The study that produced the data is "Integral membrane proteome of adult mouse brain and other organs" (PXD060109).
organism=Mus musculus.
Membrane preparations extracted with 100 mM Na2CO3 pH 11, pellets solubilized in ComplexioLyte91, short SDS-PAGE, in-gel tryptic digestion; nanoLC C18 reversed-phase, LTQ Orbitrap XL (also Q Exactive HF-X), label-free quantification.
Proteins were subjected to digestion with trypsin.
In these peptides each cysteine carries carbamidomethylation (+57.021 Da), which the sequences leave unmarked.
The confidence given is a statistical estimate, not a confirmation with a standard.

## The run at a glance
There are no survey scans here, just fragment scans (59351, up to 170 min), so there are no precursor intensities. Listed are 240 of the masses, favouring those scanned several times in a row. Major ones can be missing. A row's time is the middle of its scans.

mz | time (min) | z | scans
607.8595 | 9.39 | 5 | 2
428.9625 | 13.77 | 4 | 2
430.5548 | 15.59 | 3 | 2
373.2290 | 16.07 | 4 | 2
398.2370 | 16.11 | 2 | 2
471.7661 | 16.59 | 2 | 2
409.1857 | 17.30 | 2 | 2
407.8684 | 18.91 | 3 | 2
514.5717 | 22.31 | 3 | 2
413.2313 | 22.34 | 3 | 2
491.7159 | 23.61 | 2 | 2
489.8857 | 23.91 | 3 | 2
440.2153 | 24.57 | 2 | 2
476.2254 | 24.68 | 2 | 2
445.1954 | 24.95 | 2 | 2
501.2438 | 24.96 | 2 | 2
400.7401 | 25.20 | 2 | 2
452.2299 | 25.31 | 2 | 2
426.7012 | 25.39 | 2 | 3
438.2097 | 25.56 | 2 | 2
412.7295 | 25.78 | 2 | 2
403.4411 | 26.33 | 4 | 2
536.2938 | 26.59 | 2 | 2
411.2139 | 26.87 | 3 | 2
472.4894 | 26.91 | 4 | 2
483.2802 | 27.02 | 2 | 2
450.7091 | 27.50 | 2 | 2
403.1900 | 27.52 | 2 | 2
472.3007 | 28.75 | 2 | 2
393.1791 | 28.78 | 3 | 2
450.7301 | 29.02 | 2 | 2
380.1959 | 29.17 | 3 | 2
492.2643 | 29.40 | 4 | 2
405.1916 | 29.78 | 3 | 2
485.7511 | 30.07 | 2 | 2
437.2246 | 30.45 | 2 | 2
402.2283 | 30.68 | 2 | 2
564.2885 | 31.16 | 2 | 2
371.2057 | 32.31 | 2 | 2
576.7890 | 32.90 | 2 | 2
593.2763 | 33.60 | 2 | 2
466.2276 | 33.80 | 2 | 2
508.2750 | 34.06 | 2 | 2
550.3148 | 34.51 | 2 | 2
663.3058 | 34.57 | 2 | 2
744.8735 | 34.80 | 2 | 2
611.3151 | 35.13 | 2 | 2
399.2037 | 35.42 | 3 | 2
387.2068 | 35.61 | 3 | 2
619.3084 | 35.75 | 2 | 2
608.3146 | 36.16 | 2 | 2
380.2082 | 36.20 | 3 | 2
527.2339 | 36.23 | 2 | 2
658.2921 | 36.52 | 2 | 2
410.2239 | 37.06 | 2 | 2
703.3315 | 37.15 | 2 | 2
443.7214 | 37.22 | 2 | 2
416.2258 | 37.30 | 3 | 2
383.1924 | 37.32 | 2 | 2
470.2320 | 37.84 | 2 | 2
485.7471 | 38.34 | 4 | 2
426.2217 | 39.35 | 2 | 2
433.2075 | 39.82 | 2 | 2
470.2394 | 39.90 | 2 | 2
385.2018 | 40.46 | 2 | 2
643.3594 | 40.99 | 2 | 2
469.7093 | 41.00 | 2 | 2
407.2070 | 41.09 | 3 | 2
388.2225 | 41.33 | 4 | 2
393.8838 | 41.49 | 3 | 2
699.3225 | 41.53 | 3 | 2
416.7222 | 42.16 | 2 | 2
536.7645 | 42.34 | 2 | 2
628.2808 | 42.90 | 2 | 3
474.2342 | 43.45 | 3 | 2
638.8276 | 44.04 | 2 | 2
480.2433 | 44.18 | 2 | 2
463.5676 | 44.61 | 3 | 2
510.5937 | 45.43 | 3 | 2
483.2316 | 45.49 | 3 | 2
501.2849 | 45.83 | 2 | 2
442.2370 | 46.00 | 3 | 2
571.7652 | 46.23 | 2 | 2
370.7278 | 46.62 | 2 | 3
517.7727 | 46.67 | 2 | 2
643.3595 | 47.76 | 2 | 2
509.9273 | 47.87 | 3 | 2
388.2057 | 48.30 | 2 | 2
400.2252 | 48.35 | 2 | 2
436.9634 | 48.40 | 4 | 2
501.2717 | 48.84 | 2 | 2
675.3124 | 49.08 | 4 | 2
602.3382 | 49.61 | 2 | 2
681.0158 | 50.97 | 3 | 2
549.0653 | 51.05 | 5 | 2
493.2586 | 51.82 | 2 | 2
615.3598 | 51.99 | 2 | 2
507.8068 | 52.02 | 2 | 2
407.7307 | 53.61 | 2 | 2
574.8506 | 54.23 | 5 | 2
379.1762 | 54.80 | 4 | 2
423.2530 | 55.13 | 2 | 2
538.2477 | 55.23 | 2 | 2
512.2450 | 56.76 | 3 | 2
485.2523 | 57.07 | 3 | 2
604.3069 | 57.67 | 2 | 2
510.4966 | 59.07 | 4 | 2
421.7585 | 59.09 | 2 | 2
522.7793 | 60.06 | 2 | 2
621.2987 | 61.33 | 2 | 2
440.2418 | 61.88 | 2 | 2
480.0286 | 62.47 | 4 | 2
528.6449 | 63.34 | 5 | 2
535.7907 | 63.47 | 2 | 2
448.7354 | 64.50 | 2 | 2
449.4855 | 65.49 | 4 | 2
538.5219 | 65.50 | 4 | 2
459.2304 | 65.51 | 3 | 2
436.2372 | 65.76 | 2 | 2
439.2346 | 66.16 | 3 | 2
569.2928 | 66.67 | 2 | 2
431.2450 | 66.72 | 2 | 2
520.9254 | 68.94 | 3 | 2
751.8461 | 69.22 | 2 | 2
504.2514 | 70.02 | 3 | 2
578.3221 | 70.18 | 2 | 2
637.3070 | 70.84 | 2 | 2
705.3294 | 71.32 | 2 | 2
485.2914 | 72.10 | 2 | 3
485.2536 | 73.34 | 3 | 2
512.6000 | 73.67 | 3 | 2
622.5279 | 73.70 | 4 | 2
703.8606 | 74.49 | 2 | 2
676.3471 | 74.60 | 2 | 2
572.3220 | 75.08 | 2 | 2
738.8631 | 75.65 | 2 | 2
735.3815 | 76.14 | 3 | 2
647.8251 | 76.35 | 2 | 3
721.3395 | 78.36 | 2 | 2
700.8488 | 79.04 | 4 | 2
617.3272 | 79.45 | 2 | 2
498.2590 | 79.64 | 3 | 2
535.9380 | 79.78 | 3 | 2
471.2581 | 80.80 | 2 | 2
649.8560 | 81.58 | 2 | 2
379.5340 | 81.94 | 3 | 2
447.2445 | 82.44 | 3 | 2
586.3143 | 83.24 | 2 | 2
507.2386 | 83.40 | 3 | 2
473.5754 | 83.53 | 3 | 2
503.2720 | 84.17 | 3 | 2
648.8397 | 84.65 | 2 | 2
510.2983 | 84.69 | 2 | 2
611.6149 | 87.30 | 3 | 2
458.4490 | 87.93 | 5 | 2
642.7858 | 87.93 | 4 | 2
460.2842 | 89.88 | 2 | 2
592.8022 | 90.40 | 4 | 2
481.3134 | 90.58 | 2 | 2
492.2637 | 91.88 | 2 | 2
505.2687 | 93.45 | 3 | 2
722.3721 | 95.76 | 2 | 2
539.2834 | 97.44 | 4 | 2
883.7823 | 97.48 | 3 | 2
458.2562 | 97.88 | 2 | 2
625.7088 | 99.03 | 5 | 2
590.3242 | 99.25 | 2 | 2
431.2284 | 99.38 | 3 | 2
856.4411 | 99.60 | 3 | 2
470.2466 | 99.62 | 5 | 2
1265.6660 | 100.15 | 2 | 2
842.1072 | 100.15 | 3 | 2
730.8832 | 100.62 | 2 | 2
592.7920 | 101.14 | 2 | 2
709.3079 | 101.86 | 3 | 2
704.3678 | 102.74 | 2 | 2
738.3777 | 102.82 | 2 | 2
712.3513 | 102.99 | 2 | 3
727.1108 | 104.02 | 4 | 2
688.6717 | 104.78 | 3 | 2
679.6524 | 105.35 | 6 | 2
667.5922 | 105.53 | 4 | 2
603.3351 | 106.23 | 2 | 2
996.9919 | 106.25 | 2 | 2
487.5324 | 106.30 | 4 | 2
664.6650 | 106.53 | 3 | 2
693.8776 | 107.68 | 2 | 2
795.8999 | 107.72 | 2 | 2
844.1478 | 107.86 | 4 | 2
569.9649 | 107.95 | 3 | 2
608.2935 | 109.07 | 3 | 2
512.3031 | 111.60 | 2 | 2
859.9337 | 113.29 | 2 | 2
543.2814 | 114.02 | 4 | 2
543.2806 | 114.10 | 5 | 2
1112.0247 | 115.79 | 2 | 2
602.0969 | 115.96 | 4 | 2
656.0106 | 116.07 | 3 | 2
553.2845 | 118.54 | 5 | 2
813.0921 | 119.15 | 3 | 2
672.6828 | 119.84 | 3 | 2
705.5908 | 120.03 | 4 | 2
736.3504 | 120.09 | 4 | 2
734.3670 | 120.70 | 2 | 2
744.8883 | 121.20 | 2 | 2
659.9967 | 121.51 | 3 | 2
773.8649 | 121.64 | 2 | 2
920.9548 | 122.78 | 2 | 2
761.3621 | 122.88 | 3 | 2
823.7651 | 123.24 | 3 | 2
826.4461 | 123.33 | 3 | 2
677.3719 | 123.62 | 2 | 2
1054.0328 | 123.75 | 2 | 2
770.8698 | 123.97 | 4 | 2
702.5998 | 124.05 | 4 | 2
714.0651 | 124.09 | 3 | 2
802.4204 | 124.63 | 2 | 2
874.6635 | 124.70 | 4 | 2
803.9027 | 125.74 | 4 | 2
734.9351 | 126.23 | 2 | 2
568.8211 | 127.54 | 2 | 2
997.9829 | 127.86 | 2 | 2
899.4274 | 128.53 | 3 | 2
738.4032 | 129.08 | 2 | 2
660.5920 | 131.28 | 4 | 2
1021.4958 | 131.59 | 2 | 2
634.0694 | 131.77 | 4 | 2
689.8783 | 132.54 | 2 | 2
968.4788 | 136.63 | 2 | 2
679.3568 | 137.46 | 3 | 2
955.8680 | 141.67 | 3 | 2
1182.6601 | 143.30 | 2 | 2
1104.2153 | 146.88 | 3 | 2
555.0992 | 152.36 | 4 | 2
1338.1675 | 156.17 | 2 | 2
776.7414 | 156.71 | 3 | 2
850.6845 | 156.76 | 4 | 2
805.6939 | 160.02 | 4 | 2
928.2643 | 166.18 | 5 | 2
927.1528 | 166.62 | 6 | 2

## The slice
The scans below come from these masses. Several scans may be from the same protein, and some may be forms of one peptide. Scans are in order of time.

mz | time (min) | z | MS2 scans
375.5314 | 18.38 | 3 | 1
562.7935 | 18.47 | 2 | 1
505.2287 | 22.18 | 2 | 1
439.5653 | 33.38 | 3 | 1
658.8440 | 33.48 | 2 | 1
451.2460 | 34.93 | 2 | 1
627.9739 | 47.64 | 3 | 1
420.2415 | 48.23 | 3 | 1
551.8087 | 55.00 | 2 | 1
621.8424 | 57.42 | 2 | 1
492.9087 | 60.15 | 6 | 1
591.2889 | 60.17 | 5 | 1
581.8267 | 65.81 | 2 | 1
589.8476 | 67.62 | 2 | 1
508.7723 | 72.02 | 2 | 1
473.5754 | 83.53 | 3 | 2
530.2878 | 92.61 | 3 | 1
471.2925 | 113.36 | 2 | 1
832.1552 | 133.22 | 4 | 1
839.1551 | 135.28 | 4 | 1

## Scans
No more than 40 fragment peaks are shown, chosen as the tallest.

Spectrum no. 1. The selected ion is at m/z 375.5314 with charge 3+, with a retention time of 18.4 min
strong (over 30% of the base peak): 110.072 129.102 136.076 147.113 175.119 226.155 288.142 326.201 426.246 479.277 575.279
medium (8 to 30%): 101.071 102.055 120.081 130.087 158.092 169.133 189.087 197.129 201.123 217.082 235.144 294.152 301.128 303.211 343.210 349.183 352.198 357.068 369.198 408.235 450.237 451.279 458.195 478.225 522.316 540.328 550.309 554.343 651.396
Proposed sequence: RPPGAAPESSR (0.99)
From: Uncharacterized protein C6orf47 homolog (D17h6s53e, Q9Z1R4)
Assignments:
  102.055 immonium E
  158.092 y(1)-NH3
  175.119 y(1)
  288.142 y(5)^2+
  349.183 y(3)
  408.235 b(4)
  451.279 a(5)
  478.225 y(4)
  479.277 b(5)
  522.316 a(6)
  550.309 b(6)
  575.279 y(5)

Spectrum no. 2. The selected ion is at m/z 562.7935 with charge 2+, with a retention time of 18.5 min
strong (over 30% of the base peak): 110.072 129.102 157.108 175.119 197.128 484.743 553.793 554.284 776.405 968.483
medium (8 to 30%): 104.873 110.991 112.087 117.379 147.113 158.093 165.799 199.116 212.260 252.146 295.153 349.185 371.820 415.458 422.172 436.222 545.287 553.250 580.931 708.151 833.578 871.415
Proposed sequence: RPPGAAPESSR (0.90)
From: Uncharacterized protein C6orf47 homolog (D17h6s53e, Q9Z1R4)
Assignments:
  112.087 immonium R-NH3
  157.108 y(1)-H2O
  158.093 y(1)-NH3
  175.119 y(1)
  349.185 y(3)
  436.222 y(9)^2+
  484.743 y(10)^2+
  553.793 precursor-H2O^2+
  554.284 precursor-NH3^2+
  776.405 b(8)
  871.415 y(9)
  968.483 y(10)

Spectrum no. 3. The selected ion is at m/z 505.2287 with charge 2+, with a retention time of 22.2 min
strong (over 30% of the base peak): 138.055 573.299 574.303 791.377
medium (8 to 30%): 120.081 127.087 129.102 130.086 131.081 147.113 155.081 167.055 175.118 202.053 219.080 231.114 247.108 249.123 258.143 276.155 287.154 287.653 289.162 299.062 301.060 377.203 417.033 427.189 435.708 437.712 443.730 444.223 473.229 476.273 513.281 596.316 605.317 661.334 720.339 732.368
Proposed sequence: AM(+15.99)ADEVTEK (0.99)
From: Caveolin-1 (Cav1, P49817)
Assignments:
  129.102 y(1)-H2O
  130.086 y(1)-NH3
  147.113 y(1)
  155.081 b(2)-CH4SO
  219.080 b(2)
  258.143 y(2)-H2O
  276.155 y(2)
  377.203 y(3)
  473.229 precursor-CH4SO^2+
  476.273 y(4)
  605.317 y(5)
  720.339 y(6)
  791.377 y(7)

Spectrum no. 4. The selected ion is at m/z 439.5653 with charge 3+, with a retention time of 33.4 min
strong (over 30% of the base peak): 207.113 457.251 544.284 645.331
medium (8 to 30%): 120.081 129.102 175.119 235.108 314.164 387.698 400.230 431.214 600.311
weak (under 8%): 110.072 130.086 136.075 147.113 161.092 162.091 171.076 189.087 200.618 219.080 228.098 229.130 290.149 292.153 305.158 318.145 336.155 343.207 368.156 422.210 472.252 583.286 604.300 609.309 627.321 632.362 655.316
Proposed sequence: DKTASTIQEPAR (0.90)
From: Uncharacterized protein C6orf47 homolog (D17h6s53e, Q9Z1R4)
Assignments:
  175.119 y(1)
  229.130 y(2)-NH3
  343.207 y(3)
  472.252 y(4)
  583.286 y(5)-NH3
  600.311 y(5)
  604.300 b(6)
Likely also present: SFTSGPGAR (2+, m/z 440.22): b(2) 235.108, b(3) 336.155, y(4) 400.230, y(5) 457.251, y(6) 544.284, y(7) 645.331

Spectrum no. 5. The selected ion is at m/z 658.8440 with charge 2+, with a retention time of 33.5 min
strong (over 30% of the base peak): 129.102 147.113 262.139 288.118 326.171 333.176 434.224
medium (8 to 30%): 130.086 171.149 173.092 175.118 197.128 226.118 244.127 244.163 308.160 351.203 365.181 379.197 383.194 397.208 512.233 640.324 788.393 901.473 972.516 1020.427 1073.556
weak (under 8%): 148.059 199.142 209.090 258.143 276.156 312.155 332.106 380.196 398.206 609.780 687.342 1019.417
Proposed sequence: DKTASTIQEPAR (0.90)
From: Uncharacterized protein C6orf47 homolog (D17h6s53e, Q9Z1R4)
Assignments:
  175.118 y(1)
  226.118 b(2)-H2O
  244.127 b(2)
  398.206 b(4)-H2O
  901.473 y(8)
  972.516 y(9)
  1073.556 y(10)

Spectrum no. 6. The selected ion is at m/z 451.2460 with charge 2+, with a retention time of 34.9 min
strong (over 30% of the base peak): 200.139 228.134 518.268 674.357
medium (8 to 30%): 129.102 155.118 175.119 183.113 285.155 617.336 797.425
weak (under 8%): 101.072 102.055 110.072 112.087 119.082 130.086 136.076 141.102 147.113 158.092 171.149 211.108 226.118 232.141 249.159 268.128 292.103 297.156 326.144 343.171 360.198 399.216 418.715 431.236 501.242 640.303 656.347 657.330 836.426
Proposed sequence: NLGVSAQGR (0.99)
From: Uncharacterized protein C6orf47 homolog (D17h6s53e, Q9Z1R4)
Assignments:
  101.072 immonium Q
  112.087 immonium R-NH3
  158.092 y(1)-NH3
  175.119 y(1)
  200.139 a(2)
  211.108 b(2)-NH3
  228.134 b(2)
  232.141 y(2)
  268.128 b(3)-NH3
  285.155 b(3)
  343.171 y(3)-NH3
  360.198 y(3)
  431.236 y(4)
  501.242 y(5)-NH3
  518.268 y(5)
  617.336 y(6)
  656.347 y(7)-H2O
  657.330 y(7)-NH3
  674.357 y(7)

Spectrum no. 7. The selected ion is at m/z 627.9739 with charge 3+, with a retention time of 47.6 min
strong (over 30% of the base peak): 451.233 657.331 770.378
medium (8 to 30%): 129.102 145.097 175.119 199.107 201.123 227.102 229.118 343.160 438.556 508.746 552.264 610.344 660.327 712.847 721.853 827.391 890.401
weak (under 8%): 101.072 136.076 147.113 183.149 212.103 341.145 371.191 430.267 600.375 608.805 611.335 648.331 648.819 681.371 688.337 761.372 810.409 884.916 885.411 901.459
Proposed sequence: LDNPEPISN(+0.98)GRPQSNSR (0.99)
From: Presenilin-1 (Psen1, P49769)
Assignments:
  101.072 immonium Q
  175.119 y(1)
  199.107 int. PE-CO
  201.123 a(2)
  212.103 int. NP
  227.102 int. PE
  229.118 b(2)
  341.145 int. NPE
  343.160 b(3)
  451.233 y(8)^2+
  508.746 y(9)^2+
  552.264 y(10)^2+
  608.805 y(11)^2+
  648.331 y(12)-H2O^2+
  648.819 y(12)-NH3^2+
  657.331 y(12)^2+
  688.337 y(6)
  712.847 y(13)-H2O^2+
  721.853 y(13)^2+
  770.378 y(14)^2+
  884.916 y(16)^2+
  885.411 y(16)^2+ isotope
  901.459 y(8)

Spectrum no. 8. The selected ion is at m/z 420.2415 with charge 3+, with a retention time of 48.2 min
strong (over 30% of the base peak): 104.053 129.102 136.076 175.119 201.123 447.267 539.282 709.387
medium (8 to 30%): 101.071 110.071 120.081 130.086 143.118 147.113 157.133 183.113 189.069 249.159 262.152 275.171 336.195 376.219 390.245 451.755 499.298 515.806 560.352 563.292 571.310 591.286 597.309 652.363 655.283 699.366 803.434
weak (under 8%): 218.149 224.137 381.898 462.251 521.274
Proposed sequence: DLKVDQLGSKR (0.99)
From: Uncharacterized protein C6orf47 homolog (D17h6s53e, Q9Z1R4)
Assignments:
  101.071 immonium Q
  175.119 y(1)
  201.123 a(2)
  224.137 y(4)^2+
  336.195 y(6)-NH3^2+
  381.898 y(10)^3+
  390.245 y(3)
  447.267 y(4)
  451.755 y(8)^2+
  515.806 y(9)^2+
  560.352 y(5)
  571.310 b(5)
  699.366 b(6)
  803.434 y(7)
Likely also present: MGIYTGAK (2+, m/z 420.72): y(1) 147.113, b(2) 189.069, y(2) 218.149, y(3) 275.171, y(4) 376.219, y(5) 539.282, y(6) 652.363, y(7) 709.387

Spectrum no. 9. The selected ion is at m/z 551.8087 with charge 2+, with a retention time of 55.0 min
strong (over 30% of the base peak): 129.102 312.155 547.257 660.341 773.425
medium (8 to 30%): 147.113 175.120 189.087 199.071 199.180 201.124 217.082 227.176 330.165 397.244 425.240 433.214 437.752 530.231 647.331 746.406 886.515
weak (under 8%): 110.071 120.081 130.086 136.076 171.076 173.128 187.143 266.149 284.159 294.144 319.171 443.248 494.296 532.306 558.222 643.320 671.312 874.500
Proposed sequence: DLKVDQLGSK (0.90)
From: Uncharacterized protein C6orf47 homolog (D17h6s53e, Q9Z1R4)
Assignments:
  129.102 y(1)-H2O
  130.086 y(1)-NH3
  147.113 y(1)
  201.124 a(2)
  437.752 y(8)^2+
  494.296 y(9)^2+
  532.306 y(5)
  647.331 y(6)
  746.406 y(7)
  874.500 y(8)
Likely also present: ESILINNGSR (2+, m/z 551.80): y(1) 175.120, b(2) 217.082, y(3) 319.171, b(3) 330.165, y(4) 433.214, b(4) 443.248, y(5) 547.257, y(6) 660.341, y(7) 773.425, y(8) 886.515

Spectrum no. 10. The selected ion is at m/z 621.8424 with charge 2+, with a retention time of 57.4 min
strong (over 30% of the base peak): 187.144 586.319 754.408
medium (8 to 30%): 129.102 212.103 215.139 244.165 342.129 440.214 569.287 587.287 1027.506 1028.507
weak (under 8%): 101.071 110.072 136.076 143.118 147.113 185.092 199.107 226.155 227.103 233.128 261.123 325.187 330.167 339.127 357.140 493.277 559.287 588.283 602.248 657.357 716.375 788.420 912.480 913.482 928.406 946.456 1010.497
Proposed sequence: no confident match
Some peaks fit a peptide that may have been co-isolated: TLDGTPAPNIDK (2+, m/z 621.32): y(1) 147.113, b(2) 215.139, b(3) 330.167, y(5) 586.319, y(6) 657.357, y(7) 754.408, y(9) 912.480, y(10) 1027.506

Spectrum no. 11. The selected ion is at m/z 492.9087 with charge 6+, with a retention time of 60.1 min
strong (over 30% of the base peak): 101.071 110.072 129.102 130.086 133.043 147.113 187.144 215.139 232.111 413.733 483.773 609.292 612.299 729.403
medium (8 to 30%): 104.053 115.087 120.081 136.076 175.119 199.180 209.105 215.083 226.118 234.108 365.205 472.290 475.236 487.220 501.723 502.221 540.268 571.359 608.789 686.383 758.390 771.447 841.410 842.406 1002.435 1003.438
Proposed sequence: VPGNFHVSTHSATAQPQNPDMTHTIHK (0.60)
From: Endoplasmic reticulum-Golgi intermediate compartment protein 1 (Ergic1, Q9DC16), if the peptide is right
Assignments:
  101.071 immonium Q
  104.053 immonium M
  110.072 immonium H
  120.081 immonium F
  129.102 y(1)-H2O
  130.086 y(1)-NH3
  147.113 y(1)
  540.268 y(9)^2+
  608.789 b(12)-H2O^2+
  609.292 b(12)-NH3^2+

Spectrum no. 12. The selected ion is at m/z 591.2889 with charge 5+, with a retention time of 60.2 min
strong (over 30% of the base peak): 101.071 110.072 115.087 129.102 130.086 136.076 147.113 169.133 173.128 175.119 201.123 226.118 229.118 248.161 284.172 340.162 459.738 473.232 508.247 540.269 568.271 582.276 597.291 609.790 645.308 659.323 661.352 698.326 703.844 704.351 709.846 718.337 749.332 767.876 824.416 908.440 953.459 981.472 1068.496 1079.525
Proposed sequence: VPGNFHVSTHSATAQPQNPDMTHTIHK (0.90)
From: Endoplasmic reticulum-Golgi intermediate compartment protein 1 (Ergic1, Q9DC16)
Assignments:
  101.071 immonium Q
  110.072 immonium H
  129.102 y(1)-H2O
  130.086 y(1)-NH3
  147.113 y(1)
  169.133 a(2)
  284.172 y(2)
  340.162 int. PQN
  540.269 y(9)^2+
  597.291 y(10)^2+
  659.323 b(13)-H2O^2+
  703.844 b(14)^2+
  704.351 b(14)^2+ isotope
  709.846 y(12)^2+
  767.876 b(15)^2+
  1079.525 y(9)

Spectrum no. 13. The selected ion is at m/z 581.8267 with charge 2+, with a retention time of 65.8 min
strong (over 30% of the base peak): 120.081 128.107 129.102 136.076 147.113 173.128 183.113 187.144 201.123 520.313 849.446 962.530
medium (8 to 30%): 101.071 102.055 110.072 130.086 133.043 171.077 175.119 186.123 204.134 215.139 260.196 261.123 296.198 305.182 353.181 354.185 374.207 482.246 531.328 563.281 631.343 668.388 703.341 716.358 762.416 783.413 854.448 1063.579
Proposed sequence: VTLSNQPYIK (0.99)
From: Thy-1 membrane glycoprotein (Thy1, P01831)
Assignments:
  101.071 immonium Q
  129.102 y(1)-H2O
  130.086 y(1)-NH3
  136.076 immonium Y
  147.113 y(1)
  173.128 a(2)
  183.113 b(2)-H2O
  187.144 int. TL-CO
  201.123 b(2)
  215.139 int. TL
  260.196 y(2)
  261.123 int. PY
  296.198 b(3)-H2O
  374.207 int. PYI
  520.313 y(4)
  631.343 y(5)-NH3
  762.416 y(6)
  849.446 y(7)
  962.530 y(8)
  1063.579 y(9)

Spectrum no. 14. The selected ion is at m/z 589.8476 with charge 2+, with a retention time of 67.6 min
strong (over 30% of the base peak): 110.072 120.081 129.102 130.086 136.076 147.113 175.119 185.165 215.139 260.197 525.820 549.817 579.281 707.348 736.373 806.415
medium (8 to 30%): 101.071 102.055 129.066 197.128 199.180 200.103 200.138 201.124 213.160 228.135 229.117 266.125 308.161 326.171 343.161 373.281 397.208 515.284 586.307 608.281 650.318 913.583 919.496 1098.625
Proposed sequence: AGHDQVVVLLK (0.99)
From: Cytochrome b-245 chaperone 1 (Cybc1, Q3TYS2)
Assignments:
  101.071 a(2)
  110.072 immonium H
  129.066 b(2)
  129.102 y(1)-H2O
  130.086 y(1)-NH3
  147.113 y(1)
  260.197 y(2)
  266.125 b(3)
  343.161 int. DQV
  373.281 y(3)
  525.820 y(9)^2+
  608.281 b(6)
  707.348 b(7)
  806.415 b(8)
  919.496 b(9)

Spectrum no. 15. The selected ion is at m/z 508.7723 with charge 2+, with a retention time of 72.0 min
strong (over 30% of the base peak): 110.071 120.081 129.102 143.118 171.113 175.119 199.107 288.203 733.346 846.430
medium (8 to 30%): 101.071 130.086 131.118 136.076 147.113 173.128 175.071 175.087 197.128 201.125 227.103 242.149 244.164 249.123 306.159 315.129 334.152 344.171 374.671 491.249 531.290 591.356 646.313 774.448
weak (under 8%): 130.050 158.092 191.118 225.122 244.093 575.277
Proposed sequence: GLLSDQDLR (0.99)
From: DnaJ homolog subfamily C member 30, mitochondrial (Dnajc30, P59041)
Assignments:
  101.071 immonium Q
  143.118 a(2)
  158.092 y(1)-NH3
  171.113 b(2)
  173.128 int. LS-CO
  175.119 y(1)
  201.125 int. LS
  244.093 int. DQ
  288.203 y(2)
  531.290 y(4)
  646.313 y(5)
  733.346 y(6)
  846.430 y(7)

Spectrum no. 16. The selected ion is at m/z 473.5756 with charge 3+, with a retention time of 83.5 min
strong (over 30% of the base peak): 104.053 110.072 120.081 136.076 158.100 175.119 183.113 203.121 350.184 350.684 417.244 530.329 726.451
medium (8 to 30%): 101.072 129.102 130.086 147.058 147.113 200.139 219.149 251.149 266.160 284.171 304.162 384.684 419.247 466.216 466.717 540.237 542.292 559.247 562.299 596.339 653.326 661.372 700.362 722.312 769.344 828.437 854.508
Proposed sequence: no confident match

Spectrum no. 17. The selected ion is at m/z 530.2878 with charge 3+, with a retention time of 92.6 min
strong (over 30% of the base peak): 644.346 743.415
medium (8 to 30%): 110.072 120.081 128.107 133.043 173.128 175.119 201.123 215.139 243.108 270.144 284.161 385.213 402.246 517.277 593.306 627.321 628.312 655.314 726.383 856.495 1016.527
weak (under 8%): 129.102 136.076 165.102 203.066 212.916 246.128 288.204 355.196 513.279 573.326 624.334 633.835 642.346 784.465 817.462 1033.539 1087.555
Proposed sequence: VTSLTACLVNQNLR (0.99)
From: Thy-1 membrane glycoprotein (Thy1, P01831)
Assignments:
  133.043 immonium C(cam)
  173.128 a(2)
  175.119 y(1)
  201.123 b(2)
  215.139 int. LT
  243.108 int. NQ
  270.144 b(3)-H2O
  288.204 y(2)
  385.213 y(3)-NH3
  402.246 y(3)
  513.279 y(4)-NH3
  573.326 b(6)
  627.321 y(5)-NH3
  642.346 y(11)-H2O^2+
  644.346 y(5)
  726.383 y(6)-NH3
  743.415 y(6)
  856.495 y(7)
  1016.527 y(8)
  1087.555 y(9)

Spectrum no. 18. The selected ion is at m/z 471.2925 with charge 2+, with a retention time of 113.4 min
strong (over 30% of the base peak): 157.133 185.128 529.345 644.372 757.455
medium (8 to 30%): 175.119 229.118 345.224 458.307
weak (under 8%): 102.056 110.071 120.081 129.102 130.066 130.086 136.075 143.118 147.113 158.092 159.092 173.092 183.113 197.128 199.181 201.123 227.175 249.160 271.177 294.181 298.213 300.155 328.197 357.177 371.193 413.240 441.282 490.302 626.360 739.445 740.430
Proposed sequence: AILDALGLR (0.99)
From: Uncharacterized protein C6orf47 homolog (D17h6s53e, Q9Z1R4)
Assignments:
  157.133 a(2)
  158.092 y(1)-NH3
  175.119 y(1)
  185.128 b(2)
  199.181 int. IL-CO
  201.123 int. LD-CO
  227.175 int. IL
  229.118 int. LD
  271.177 y(2)-NH3
  298.213 b(3)
  300.155 int. LDA
  328.197 y(3)-NH3
  345.224 y(3)
  357.177 int. DALG
  413.240 b(4)
  441.282 y(4)-NH3
  458.307 y(4)
  529.345 y(5)
  626.360 y(6)-H2O
  644.372 y(6)
  739.445 y(7)-H2O
  740.430 y(7)-NH3
  757.455 y(7)

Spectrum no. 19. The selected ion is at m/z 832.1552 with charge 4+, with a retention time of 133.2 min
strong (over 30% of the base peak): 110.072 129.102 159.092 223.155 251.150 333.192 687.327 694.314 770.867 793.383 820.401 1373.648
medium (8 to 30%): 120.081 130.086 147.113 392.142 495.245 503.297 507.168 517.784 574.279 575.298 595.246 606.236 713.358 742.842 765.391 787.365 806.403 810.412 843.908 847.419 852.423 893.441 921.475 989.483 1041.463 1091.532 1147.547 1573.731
Proposed sequence: HLNDDVVKIDFEDVIAEPEGTHSFDGIWK (0.99)
From: Caveolin-1 (Cav1, P49817)
Assignments:
  110.072 immonium H
  120.081 immonium F
  129.102 y(1)-H2O
  130.086 y(1)-NH3
  147.113 y(1)
  159.092 immonium W
  223.155 a(2)
  251.150 b(2)
  333.192 y(2)
  392.142 int. DFE
  495.245 y(8)^2+
  503.297 y(4)
  507.168 int. DFED
  517.784 b(9)^2+
  574.279 y(10)^2+
  575.298 b(10)^2+
  595.246 b(5)
  687.327 y(12)^2+
  694.314 b(6)
  713.358 b(12)^2+
  742.842 y(13)-H2O^2+
  765.391 y(6)
  770.867 b(13)^2+
  787.365 y(14)^2+
  793.383 b(7)
  820.401 b(14)^2+
  843.908 y(15)^2+
  852.423 y(7)
  893.441 y(16)^2+
  921.475 b(8)
  989.483 y(8)
  1147.547 y(10)
  1373.648 y(12)
  1573.731 y(14)

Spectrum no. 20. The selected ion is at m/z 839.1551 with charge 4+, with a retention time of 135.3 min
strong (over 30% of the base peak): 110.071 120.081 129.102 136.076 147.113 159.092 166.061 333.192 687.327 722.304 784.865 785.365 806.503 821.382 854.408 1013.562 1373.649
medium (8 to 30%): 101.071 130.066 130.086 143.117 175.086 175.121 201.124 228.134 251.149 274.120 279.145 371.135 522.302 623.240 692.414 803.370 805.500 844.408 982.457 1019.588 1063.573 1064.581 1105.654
Proposed sequence: (+27.99)-HLNDDVVKIDFEDVIAEPEGTHSFDGIWK (0.35)
From: Caveolin-1 (Cav1, P49817), if the peptide is right
Assignments:
  110.071 immonium H
  120.081 immonium F
  129.102 y(1)-H2O
  130.086 y(1)-NH3
  147.113 y(1)
  159.092 immonium W
  166.061 b(1)
  228.134 int. LN
  251.149 a(2)
  279.145 b(2)
  333.192 y(2)
  623.240 b(5)
  687.327 y(12)^2+
  722.304 b(6)
  784.865 b(13)^2+
  785.365 b(13)^2+ isotope
  803.370 b(7)-H2O
  821.382 b(7)
  1373.649 y(12)

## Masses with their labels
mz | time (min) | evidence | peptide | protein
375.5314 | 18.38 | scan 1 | RPPGAAPESSR | D17h6s53e
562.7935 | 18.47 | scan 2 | RPPGAAPESSR | D17h6s53e
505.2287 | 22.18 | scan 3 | AM(+15.99)ADEVTEK | Cav1
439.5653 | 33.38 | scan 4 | DKTASTIQEPAR | D17h6s53e
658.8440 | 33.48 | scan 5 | DKTASTIQEPAR | D17h6s53e
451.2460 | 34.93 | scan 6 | NLGVSAQGR | D17h6s53e
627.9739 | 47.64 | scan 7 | LDNPEPISN(+0.98)GRPQSNSR | Psen1
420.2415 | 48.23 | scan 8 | DLKVDQLGSKR | D17h6s53e
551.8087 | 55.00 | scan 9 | DLKVDQLGSK | D17h6s53e
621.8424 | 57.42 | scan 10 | no label | -
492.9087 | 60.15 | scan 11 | VPGNFHVSTHSATAQPQNPDMTHTIHK (uncertain) | Ergic1, if the peptide is right
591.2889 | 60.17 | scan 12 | VPGNFHVSTHSATAQPQNPDMTHTIHK | Ergic1
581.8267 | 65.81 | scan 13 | VTLSNQPYIK | Thy1
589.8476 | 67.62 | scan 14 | AGHDQVVVLLK | Cybc1
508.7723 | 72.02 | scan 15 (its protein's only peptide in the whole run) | GLLSDQDLR | Dnajc30 (rests on one peptide)
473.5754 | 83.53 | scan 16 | no label | -
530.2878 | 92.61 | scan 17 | VTSLTACLVNQNLR | Thy1
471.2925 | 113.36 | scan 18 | AILDALGLR | D17h6s53e
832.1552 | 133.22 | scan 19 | HLNDDVVKIDFEDVIAEPEGTHSFDGIWK | Cav1
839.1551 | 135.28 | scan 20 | (+27.99)-HLNDDVVKIDFEDVIAEPEGTHSFDGIWK (only a guess) | Cav1, if the peptide is right

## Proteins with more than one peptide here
- Scans 1, 2, 4, 5, 6, 8, 9 and 18: 6 peptides of Uncharacterized protein C6orf47 homolog (D17h6s53e, Q9Z1R4). These scans cover residues 65-86, 93-104, 126-134 and 203-211 of its 293 residues.
- Scans 3 and 19: 2 peptides of Caveolin-1 (Cav1, P49817). These scans cover residues 31-39 and 58-86 of its 178 residues. Scan 20 may belong here too.
- Scans 13 and 17: 2 peptides of Thy-1 membrane glycoprotein (Thy1, P01831). These scans cover residues 22-35 and 79-88 of its 162 residues.